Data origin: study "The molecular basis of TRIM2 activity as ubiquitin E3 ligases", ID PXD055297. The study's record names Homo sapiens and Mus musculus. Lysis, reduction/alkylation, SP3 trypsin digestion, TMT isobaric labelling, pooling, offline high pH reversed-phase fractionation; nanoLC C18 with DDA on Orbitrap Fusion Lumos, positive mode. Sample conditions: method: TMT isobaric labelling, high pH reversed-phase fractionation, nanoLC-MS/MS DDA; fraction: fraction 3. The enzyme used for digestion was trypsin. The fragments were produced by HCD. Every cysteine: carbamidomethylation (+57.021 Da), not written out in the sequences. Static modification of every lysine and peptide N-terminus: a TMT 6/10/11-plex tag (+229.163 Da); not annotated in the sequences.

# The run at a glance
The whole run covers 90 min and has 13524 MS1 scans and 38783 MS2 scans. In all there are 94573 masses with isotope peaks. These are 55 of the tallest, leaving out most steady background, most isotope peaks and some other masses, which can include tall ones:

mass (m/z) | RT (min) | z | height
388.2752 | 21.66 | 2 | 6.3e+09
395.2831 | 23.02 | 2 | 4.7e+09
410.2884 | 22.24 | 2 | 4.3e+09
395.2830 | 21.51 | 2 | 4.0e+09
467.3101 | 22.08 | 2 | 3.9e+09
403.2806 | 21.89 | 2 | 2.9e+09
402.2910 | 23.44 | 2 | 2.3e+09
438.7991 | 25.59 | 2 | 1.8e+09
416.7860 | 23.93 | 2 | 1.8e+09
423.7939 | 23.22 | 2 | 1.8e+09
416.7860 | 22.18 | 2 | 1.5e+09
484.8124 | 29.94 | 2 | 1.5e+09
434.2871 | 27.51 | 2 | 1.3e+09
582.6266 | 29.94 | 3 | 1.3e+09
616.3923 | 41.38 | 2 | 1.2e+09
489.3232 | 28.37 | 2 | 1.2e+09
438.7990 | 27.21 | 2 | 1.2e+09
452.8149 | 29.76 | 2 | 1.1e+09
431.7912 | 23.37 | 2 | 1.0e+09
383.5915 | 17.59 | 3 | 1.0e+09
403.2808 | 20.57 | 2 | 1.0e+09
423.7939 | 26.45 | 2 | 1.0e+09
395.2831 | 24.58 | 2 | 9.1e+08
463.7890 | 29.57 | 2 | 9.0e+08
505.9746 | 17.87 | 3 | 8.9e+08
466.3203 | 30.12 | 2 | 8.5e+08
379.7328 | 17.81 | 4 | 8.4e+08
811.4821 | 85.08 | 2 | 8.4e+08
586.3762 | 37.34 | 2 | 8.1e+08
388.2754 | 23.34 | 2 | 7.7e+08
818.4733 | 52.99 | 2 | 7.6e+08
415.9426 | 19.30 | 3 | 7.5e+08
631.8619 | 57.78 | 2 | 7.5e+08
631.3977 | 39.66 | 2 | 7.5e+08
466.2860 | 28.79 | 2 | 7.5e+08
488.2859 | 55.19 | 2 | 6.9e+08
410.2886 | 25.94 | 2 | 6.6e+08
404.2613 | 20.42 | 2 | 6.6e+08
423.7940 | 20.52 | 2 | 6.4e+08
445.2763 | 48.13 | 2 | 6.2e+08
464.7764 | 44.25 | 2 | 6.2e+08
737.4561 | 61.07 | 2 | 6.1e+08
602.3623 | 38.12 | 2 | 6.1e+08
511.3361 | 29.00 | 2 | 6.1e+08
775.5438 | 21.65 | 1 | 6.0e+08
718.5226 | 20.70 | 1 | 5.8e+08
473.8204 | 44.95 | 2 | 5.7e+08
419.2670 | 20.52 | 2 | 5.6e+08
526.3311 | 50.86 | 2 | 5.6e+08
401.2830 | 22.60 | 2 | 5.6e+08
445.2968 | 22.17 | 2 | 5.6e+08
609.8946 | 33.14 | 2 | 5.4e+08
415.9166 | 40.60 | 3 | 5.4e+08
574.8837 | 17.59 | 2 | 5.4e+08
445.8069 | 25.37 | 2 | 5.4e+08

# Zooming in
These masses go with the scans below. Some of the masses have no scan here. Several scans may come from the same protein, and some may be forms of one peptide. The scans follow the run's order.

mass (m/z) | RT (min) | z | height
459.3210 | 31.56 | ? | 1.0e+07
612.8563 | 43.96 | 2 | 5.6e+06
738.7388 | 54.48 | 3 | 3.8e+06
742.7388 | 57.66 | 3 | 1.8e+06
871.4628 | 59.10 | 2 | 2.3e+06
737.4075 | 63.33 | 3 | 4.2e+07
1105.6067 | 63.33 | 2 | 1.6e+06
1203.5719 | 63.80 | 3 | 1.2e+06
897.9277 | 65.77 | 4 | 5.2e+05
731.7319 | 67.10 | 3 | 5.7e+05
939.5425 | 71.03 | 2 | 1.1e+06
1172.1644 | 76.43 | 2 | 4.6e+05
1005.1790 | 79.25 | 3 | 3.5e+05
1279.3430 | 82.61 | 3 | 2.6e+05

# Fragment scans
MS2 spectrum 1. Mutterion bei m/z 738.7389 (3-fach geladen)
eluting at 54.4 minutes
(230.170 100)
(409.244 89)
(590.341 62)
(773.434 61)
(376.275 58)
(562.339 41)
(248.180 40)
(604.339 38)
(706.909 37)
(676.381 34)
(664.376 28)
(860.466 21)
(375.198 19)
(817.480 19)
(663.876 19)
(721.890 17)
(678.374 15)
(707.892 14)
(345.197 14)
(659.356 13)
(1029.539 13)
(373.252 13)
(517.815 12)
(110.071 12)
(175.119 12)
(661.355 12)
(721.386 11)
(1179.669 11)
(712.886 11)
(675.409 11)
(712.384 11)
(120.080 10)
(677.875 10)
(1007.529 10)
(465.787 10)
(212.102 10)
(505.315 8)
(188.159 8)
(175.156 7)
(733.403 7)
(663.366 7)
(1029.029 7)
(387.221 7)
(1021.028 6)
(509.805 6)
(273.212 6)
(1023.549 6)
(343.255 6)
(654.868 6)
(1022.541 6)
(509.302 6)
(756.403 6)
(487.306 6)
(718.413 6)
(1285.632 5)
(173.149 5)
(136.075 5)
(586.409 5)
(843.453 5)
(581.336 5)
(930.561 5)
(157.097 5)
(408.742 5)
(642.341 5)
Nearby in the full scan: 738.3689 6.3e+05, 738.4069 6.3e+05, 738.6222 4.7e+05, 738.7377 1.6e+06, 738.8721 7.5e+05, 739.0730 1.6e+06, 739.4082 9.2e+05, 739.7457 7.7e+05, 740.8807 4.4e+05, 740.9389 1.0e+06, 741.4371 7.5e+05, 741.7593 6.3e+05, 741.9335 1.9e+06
Match: DKDISW(kyn)FSPNGEK
ID confidence: 0.90
Source protein: Neural cell adhesion molecule 1 (Ncam1, P13595)
Peak assignments: intact tag at 230.170; b3^2+ at 409.244; y5 at 773.434; y1 at 376.275; y3 at 562.339; b6^2+ at 604.339; y4 at 676.381; y6 at 860.466; b3 at 817.480; b8^2+ 13C at 721.890; b7^2+ 13C at 678.374; b1 at 345.197; y4-NH3 at 659.356; b8^2+ at 721.386; b8-H2O^2+ 13C at 712.886; b8-H2O^2+ at 712.384; immonium F at 120.080; b7^2+ at 677.875; y7 at 1007.529; b4^2+ at 465.787; int(PN) at 212.102; y2 at 505.315; y5^2+ at 387.221; b5^2+ 13C at 509.805; b5^2+ at 509.302; y5-NH3 at 756.403; y2-H2O at 487.306; b4 at 930.561

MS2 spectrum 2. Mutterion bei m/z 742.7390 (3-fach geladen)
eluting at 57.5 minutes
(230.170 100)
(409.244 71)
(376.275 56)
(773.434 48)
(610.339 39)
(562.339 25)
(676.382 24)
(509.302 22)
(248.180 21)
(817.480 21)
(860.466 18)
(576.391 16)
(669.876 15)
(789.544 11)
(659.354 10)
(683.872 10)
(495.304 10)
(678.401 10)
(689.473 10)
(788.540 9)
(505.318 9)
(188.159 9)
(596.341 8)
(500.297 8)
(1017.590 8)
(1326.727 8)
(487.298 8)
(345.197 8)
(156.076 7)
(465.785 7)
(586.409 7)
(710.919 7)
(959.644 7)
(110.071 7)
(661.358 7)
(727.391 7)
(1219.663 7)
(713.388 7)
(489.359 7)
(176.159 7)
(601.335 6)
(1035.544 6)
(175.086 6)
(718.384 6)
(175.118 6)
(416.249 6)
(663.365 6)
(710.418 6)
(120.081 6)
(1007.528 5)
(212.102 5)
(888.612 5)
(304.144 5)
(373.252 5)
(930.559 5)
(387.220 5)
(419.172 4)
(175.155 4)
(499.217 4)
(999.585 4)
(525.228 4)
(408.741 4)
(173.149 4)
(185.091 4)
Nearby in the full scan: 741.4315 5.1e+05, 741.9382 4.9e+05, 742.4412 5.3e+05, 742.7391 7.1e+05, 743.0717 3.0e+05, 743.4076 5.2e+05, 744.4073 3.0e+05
Against scan 1, this peptide measures about 12.00 Da heavier. Shared peaks include that scan's y1, y2, y3, y4, y5, y5^2+, y6 and y7. Moved by the same mass, divided by the ion's charge: that scan's b6^2+ to 610.339, b7^2+ to 683.872, b8^2+ to 727.391.
Match: DKDISW(ox)FSPNGEK
ID confidence: 0.90
Source protein: Neural cell adhesion molecule 1 (Ncam1, P13595)
Peak assignments: intact tag at 230.170; b3^2+ at 409.244; y1 at 376.275; y5 at 773.434; b6^2+ at 610.339; y3 at 562.339; y4 at 676.382; b5^2+ at 509.302; b3 at 817.480; y6 at 860.466; y4-NH3 at 659.354; b7^2+ at 683.872; y2 at 505.318; b5-H2O^2+ at 500.297; b5 at 1017.590; b1 at 345.197; b4^2+ at 465.785; b8^2+ at 727.391; b6 at 1219.663; b6-H2O^2+ at 601.335; b8-H2O^2+ at 718.384; immonium F at 120.081; y7 at 1007.528; int(PN) at 212.102; b4 at 930.559; y5^2+ at 387.220; b5-H2O at 999.585; int(SP) at 185.091

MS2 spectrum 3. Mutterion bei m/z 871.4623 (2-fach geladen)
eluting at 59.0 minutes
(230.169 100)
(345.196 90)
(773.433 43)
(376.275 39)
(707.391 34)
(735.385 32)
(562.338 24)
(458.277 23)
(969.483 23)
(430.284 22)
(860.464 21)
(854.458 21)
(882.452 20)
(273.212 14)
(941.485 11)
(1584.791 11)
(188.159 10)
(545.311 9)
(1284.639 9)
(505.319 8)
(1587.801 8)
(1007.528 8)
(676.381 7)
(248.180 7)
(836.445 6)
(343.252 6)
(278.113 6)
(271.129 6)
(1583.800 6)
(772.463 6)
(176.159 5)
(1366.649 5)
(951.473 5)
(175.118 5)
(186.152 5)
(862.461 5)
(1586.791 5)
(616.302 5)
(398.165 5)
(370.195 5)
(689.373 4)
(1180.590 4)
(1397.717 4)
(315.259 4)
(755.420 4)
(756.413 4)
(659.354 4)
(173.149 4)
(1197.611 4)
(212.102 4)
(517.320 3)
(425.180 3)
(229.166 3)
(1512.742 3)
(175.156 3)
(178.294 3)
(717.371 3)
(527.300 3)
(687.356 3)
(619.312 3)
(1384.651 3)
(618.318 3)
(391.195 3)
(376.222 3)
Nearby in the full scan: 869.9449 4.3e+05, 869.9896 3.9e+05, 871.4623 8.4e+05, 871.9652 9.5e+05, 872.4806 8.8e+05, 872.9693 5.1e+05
Relative to scan 1, the neutral mass is about 472.28 Da lighter. The peaks in common include that scan's b1, y1, y2, y3, y4, y5, y6 and y7. Shifted by that mass: scan 1's b4 to 458.277 (b2 here).
Match: DISW(kyn)FSPNGEK
ID confidence: 0.90
Source protein: Neural cell adhesion molecule 1 (Ncam1, P13595)
Peak assignments: intact tag at 230.169; b1 at 345.196; y5 at 773.433; y1 at 376.275; a4 at 707.391; b4 at 735.385; y3 at 562.338; b2 at 458.277; b6 at 969.483; a2 at 430.284; y6 at 860.464; a5 at 854.458; b5 at 882.452; a6 at 941.485; b3 at 545.311; y9 at 1284.639; y2 at 505.319; y7 at 1007.528; y4 at 676.381; int(SW(kyn)) at 278.113; b10 at 1366.649; b6-H2O at 951.473; prec-H2O^2+ at 862.461; int(PNGE) at 398.165; b8 at 1180.590; y10 at 1397.717; y5-H2O at 755.420; y5-NH3 at 756.413; y4-NH3 at 659.354; y8 at 1197.611; int(PN) at 212.102; a3 at 517.320; int(SW(kyn)F) at 425.180; b4-H2O at 717.371; b3-H2O at 527.300; int(ISW(kyn)) at 391.195

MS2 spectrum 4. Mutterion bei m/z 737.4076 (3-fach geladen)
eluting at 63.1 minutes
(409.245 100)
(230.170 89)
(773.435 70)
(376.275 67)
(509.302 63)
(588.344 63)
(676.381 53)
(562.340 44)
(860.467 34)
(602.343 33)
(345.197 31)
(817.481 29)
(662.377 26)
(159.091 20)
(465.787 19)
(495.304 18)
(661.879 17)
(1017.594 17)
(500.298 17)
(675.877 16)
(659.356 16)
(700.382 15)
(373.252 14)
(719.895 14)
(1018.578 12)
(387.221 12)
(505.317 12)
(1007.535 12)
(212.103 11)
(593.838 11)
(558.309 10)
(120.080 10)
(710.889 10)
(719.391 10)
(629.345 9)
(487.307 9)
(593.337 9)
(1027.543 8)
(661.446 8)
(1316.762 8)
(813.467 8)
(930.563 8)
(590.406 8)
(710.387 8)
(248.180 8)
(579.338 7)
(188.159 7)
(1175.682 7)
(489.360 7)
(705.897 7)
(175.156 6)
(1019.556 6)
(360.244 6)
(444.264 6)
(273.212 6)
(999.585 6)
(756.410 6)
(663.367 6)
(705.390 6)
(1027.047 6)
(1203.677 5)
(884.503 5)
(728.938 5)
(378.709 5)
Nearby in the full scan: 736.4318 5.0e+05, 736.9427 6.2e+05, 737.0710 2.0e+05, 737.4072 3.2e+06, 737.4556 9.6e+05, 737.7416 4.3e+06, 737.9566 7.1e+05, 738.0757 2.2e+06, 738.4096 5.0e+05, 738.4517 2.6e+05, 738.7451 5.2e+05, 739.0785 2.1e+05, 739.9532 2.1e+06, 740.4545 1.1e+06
Relative to scan 1, the neutral mass is about 3.99 Da lighter. The peaks in common include scan 1's y1, y2, y3, y4, y5, y5^2+, y6 and y7. Shifted by that mass, divided by the ion's charge: scan 1's b6^2+ to 602.343, b7^2+ to 675.877, b8^2+ to 719.391.
Match: DKDISWFSPNGEK
ID confidence: 0.99
Source protein: Neural cell adhesion molecule 1 (Ncam1, P13595)
Peak assignments: b3^2+ at 409.245; intact tag at 230.170; y5 at 773.435; y1 at 376.275; b5^2+ at 509.302; y4 at 676.381; y3 at 562.340; y6 at 860.467; b6^2+ at 602.343; b1 at 345.197; b3 at 817.481; immonium W at 159.091; b4^2+ at 465.787; b5 at 1017.594; b5-H2O^2+ at 500.298; b7^2+ at 675.877; y4-NH3 at 659.356; b8^2+ 13C at 719.895; y5^2+ at 387.221; y2 at 505.317; y7 at 1007.535; int(PN) at 212.103; b6-H2O^2+ 13C at 593.838; immonium F at 120.080; b8-H2O^2+ 13C at 710.889; b8^2+ at 719.391; y2-H2O at 487.307; b6-H2O^2+ at 593.337; b4 at 930.563; b8-H2O^2+ at 710.387; a6 at 1175.682; b5-H2O at 999.585; y5-NH3 at 756.410; b6 at 1203.677; y5-NH3^2+ at 378.709

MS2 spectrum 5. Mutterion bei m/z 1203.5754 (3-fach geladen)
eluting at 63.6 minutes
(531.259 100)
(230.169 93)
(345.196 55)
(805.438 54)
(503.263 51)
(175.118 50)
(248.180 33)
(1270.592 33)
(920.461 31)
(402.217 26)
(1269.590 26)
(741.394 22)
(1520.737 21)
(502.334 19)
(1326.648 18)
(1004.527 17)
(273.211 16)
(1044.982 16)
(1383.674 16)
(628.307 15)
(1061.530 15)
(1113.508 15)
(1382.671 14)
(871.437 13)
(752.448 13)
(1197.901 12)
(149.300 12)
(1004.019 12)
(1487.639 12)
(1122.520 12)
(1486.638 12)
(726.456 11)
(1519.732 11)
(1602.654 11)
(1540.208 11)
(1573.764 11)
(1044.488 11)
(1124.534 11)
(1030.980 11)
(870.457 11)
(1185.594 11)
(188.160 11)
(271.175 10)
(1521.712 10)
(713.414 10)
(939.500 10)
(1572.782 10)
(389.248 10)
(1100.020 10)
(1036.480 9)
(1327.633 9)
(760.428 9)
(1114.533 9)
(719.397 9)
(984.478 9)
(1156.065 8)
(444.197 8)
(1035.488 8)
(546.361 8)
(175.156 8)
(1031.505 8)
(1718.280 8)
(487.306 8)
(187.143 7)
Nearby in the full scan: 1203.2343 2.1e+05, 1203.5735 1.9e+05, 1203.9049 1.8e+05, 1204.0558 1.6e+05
Match: DGEPIENEEEDDEKHIFSDDSSELTIR with an M+2 precursor
ID confidence: 0.99
Source protein: Neural cell adhesion molecule 1 (Ncam1, P13595)
Peak assignments: b3 at 531.259; intact tag at 230.169; b1 at 345.196; y7 at 805.438; a3 at 503.263; y1 at 175.118; y11 13C at 1270.592; y8 at 920.461; b2 at 402.217; y11 at 1269.590; b5 at 741.394; y13 13C at 1520.737; y4 at 502.334; b14^2+ 13C at 1044.982; y12 13C at 1383.674; b4 at 628.307; y12 at 1382.671; b11 13C at 1487.639; y10 at 1122.520; b11 at 1486.638; y13 at 1519.732; b14^2+ at 1044.488; y2-NH3 at 271.175; y3 at 389.248; b7 at 984.478; y9 at 1035.488; int(EK) at 487.306

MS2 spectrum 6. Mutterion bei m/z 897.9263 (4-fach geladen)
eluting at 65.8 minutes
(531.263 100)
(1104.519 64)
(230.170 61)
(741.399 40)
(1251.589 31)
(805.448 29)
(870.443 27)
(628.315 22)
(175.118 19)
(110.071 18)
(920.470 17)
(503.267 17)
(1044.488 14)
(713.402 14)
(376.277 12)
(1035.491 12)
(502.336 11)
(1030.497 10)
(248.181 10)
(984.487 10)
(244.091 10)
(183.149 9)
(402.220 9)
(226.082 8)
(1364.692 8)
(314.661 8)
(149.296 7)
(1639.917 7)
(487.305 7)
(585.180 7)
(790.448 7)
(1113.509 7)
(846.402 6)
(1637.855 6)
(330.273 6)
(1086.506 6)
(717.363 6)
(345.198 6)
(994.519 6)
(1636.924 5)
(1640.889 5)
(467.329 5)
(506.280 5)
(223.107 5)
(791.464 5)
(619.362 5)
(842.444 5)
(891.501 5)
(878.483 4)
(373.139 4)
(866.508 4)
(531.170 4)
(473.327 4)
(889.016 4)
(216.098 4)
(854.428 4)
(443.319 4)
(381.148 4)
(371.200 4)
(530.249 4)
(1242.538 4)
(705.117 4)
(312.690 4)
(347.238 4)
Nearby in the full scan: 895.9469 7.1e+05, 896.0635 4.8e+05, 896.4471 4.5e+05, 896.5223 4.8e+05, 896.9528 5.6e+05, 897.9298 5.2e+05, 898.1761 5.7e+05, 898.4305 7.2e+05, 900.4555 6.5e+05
Match: DGEPIENEEEDDEKHIFS(-h2o)DDSSELTIR
ID confidence: 0.85
Competing matches: DGEPIENEEEDDEKHIFSD(-h2o)DSSELTIR - 0.05
The fragments leave the site open.
Source protein: Neural cell adhesion molecule 1 (Ncam1, P13595)
Peak assignments, taking the likeliest candidate: b3 at 531.263; y10 at 1104.519; intact tag at 230.170; b5 at 741.399; y11 at 1251.589; y7 at 805.448; b6 at 870.443; b4 at 628.315; y1 at 175.118; immonium H at 110.071; y8 at 920.470; a3 at 503.267; b14^2+ at 1044.488; a5 at 713.402; y9 at 1035.491; y4 at 502.336; b7 at 984.487; int(EN) at 244.091; b2 at 402.220; int(EN-H2O) at 226.082; int(EK) at 487.305; y10-H2O at 1086.506; int(DDEK) at 717.363; b1 at 345.198; y15^2+ at 994.519; a6 at 842.444; int(ENE) at 373.139; int(EN-CO) at 216.098

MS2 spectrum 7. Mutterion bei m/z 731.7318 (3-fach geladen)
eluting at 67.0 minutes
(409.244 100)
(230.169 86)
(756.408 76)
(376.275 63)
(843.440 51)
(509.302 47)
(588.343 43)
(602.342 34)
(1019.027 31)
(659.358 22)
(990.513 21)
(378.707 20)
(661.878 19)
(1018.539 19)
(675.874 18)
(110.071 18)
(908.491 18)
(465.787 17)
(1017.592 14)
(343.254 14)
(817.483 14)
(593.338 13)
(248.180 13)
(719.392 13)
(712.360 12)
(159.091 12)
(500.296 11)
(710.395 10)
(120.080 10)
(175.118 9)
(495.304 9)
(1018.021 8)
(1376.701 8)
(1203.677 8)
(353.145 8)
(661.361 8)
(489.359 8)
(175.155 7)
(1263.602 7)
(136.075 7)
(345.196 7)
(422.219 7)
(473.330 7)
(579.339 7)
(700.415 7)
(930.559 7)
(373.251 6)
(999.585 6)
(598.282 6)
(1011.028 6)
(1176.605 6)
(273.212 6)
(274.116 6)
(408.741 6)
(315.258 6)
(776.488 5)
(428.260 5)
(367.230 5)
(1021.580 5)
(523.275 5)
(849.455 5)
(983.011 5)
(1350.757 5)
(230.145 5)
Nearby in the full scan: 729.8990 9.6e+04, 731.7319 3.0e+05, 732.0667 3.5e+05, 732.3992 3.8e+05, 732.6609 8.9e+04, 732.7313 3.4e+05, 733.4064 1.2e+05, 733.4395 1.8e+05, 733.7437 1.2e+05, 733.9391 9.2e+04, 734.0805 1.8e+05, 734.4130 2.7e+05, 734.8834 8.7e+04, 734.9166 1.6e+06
Compared with scan 4, the neutral mass is about 17.03 Da lighter. Shared peaks include scan 4's b4^2+, b5, b5^2+, b6, b6^2+, b7^2+, b8^2+ and y1. Shifted by that mass, divided by the ion's charge: that scan's y4 to 659.358, y5 to 756.408, y5^2+ to 378.707, y6 to 843.440, y7 to 990.513.
Match: DKDISWFSPN(-nh3)GEK
ID confidence: 0.70
Competing matches: something unlisted - 0.30
Source protein: Neural cell adhesion molecule 1 (Ncam1, P13595), if the peptide is right
Peak assignments: b3^2+ at 409.244; intact tag at 230.169; y5 at 756.408; y1 at 376.275; y6 at 843.440; b5^2+ at 509.302; b6^2+ at 602.342; y4 at 659.358; y7 at 990.513; y5^2+ at 378.707; b7^2+ at 675.874; b4^2+ at 465.787; b5 at 1017.592; b3 at 817.483; b6-H2O^2+ at 593.338; b8^2+ at 719.392; immonium W at 159.091; b5-H2O^2+ at 500.296; b8-H2O^2+ at 710.395; immonium F at 120.080; y10 at 1376.701; b6 at 1203.677; y9 at 1263.602; b1 at 345.196; y6^2+ at 422.219; b4 at 930.559; b5-H2O at 999.585; b7 at 1350.757

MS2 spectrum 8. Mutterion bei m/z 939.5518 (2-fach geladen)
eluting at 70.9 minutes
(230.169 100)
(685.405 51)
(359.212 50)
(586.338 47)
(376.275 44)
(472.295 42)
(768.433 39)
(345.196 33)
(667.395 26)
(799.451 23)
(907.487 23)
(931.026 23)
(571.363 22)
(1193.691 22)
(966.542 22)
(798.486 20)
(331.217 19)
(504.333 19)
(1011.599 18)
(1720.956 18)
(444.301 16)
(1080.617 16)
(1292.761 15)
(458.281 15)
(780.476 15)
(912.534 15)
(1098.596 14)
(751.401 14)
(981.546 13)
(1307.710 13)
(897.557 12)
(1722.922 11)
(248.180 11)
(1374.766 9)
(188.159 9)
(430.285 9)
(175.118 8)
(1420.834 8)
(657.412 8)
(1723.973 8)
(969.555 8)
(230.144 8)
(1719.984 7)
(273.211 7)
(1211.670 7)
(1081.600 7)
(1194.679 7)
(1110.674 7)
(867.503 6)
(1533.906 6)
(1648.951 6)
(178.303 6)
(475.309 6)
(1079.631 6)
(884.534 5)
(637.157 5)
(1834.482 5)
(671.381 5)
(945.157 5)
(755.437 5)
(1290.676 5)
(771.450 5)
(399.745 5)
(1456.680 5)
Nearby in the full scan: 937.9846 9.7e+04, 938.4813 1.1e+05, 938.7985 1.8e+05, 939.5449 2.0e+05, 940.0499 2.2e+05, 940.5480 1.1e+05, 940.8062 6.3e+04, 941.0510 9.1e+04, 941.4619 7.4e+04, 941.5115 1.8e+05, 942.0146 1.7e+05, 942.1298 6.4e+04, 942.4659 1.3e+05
Match: DIQVIVNVPPTVQAR
ID confidence: 0.99
Source protein: Neural cell adhesion molecule 1 (Ncam1, P13595)
Peak assignments: intact tag at 230.169; b4 at 685.405; b3 at 586.338; y7 at 768.433; b1 at 345.196; b4-H2O at 667.395; y11 at 1193.691; b5 at 798.486; b7 at 1011.599; y10 at 1080.617; y12 at 1292.761; b2 at 458.281; b5-H2O at 780.476; y7-NH3 at 751.401; y9 at 981.546; b6 at 897.557; a2 at 430.285; y1 at 175.118; y13 at 1420.834; a4 at 657.412; b8 at 1110.674; y8 at 867.503; y14 at 1533.906; y6 at 671.381

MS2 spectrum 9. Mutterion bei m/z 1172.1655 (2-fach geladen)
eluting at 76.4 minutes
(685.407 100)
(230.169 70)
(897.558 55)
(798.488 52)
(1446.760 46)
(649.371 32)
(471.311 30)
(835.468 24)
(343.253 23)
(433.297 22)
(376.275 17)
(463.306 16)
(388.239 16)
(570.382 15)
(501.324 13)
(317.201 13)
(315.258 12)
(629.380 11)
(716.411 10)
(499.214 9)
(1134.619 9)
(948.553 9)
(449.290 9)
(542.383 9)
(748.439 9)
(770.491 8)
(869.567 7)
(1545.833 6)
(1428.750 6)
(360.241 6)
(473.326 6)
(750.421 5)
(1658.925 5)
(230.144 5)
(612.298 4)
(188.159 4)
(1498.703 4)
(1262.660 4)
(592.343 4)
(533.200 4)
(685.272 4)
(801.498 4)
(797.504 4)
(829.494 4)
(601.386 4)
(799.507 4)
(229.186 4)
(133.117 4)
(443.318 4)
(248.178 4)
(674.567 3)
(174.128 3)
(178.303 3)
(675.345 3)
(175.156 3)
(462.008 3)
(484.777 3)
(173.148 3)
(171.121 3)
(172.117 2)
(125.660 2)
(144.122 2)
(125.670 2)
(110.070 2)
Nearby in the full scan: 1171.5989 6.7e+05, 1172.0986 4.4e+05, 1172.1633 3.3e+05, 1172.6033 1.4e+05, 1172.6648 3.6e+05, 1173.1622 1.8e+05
Match: LQVDIVPSQGEISVGESK
ID confidence: 0.99
Source protein: Neural cell adhesion molecule 1 (Ncam1, P13595)
Peak assignments: b4 at 685.407; intact tag at 230.169; b6 at 897.558; b5 at 798.488; y12 at 1446.760; y4 at 649.371; b2 at 471.311; y6 at 835.468; b1 at 343.253; y1 at 376.275; y2 at 463.306; b3 at 570.382; a1 at 315.258; int(PSQGE) at 499.214; y9 at 1134.619; y7 at 948.553; a3 at 542.383; y5 at 748.439; a5 at 770.491; a6 at 869.567; y13 at 1545.833; y12-H2O at 1428.750; y14 at 1658.925; int(PSQGEI) at 612.298; y3 at 592.343; a2 at 443.318

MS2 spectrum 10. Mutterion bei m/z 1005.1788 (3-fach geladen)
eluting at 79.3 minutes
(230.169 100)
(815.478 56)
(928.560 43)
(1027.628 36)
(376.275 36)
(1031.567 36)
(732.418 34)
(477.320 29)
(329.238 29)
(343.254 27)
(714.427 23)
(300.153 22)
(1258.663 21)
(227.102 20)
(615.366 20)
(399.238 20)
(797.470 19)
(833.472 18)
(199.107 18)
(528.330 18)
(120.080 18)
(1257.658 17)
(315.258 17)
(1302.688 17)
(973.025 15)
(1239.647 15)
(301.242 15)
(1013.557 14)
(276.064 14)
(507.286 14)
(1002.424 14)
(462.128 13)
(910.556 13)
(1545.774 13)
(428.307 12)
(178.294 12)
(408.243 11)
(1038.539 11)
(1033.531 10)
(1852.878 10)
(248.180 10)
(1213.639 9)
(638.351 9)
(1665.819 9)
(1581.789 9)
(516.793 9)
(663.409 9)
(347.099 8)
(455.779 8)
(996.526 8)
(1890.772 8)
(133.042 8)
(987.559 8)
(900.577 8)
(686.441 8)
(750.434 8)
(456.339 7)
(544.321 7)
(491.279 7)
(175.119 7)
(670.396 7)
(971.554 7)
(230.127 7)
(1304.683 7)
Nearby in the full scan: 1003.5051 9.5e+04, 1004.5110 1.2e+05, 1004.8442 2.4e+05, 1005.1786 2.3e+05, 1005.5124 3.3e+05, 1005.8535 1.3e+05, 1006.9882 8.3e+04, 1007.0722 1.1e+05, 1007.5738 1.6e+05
Match: LGQSVTLVCDADGFPEPTM(ox)SWTK
ID confidence: 0.85
Competing matches: something unlisted - 0.15
Source protein: Neural cell adhesion molecule 1 (Ncam1, P13595)
Peak assignments: intact tag at 230.169; b6 at 815.478; b7 at 928.560; b8 at 1027.628; y1 at 376.275; y7-CH4SO at 1031.567; y4-H2O at 732.418; y2 at 477.320; b1 at 343.254; b5 at 714.427; y9-CH4SO 13C at 1258.663; b4 at 615.366; b6-H2O at 797.470; y5-CH4SO at 833.472; b3 at 528.330; immonium F at 120.080; y9-CH4SO at 1257.658; a1 at 315.258; b10 at 1302.688; int(CDAD) at 462.128; b7-H2O at 910.556; b13 at 1545.774; y3 at 663.409; int(CDA) at 347.099; immonium C(cam) at 133.042; a5 at 686.441; y4 at 750.434

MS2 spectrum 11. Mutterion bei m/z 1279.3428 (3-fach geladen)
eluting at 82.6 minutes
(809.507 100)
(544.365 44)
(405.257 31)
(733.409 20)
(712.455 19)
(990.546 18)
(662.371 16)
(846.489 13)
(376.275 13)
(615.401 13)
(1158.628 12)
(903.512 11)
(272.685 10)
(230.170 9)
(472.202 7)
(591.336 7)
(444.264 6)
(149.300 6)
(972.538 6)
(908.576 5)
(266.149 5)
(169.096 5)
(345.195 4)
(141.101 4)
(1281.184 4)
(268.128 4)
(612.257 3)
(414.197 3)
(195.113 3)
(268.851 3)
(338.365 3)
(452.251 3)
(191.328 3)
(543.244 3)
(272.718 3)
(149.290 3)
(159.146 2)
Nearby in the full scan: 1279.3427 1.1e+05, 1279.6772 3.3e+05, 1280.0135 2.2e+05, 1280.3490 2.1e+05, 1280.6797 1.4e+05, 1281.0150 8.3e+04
Match: DVFAALGSPAPATGASGQASELAPSTADSAVPPAPAK
ID confidence: 0.90
Source protein: a variant or close relative of Neural cell adhesion molecule 1 (Ncam1, P13595)
Peak assignments: y6 at 809.507; y3 at 544.365; y6^2+ at 405.257; b5 at 733.409; y5 at 712.455; b8 at 990.546; b4 at 662.371; b6 at 846.489; y1 at 376.275; y4 at 615.401; b10 at 1158.628; b7 at 903.512; y3^2+ at 272.685; intact tag at 230.170; int(PSTAD) at 472.202; b3 at 591.336; b2 at 444.264; b8-H2O at 972.538; y7 at 908.576; int(PAP) at 266.149; int(PA) at 169.096; b1 at 345.195; int(PA-CO) at 141.101; int(PP) at 195.113

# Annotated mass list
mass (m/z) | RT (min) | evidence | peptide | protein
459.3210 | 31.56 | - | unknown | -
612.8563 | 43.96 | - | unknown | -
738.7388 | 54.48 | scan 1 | DKDISW(kyn)FSPNGEK | Ncam1
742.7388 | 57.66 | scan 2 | DKDISW(ox)FSPNGEK | Ncam1
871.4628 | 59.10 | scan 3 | DISW(kyn)FSPNGEK | Ncam1
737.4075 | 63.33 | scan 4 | DKDISWFSPNGEK | Ncam1
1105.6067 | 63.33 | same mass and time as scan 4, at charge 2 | DKDISWFSPNGEK | Ncam1
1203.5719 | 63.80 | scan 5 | DGEPIENEEEDDEKHIFSDDSSELTIR with an M+2 precursor | Ncam1
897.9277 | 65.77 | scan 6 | DGEPIENEEEDDEKHIFS(-h2o)DDSSELTIR (site uncertain) | Ncam1
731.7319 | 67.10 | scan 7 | DKDISWFSPN(-nh3)GEK (uncertain) | Ncam1, if the peptide is right
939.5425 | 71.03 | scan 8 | DIQVIVNVPPTVQAR | Ncam1
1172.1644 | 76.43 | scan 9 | LQVDIVPSQGEISVGESK | Ncam1
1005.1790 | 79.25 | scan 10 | LGQSVTLVCDADGFPEPTM(ox)SWTK | Ncam1
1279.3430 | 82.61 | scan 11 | DVFAALGSPAPATGASGQASELAPSTADSAVPPAPAK | a variant or close relative of Ncam1

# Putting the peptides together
- Scans 1, 2, 3, 4, 5, 6, 8, 9, 10 and 11: 7 peptides of Neural cell adhesion molecule 1 (Ncam1, P13595) or of its close relatives. Scan 7 may belong here too.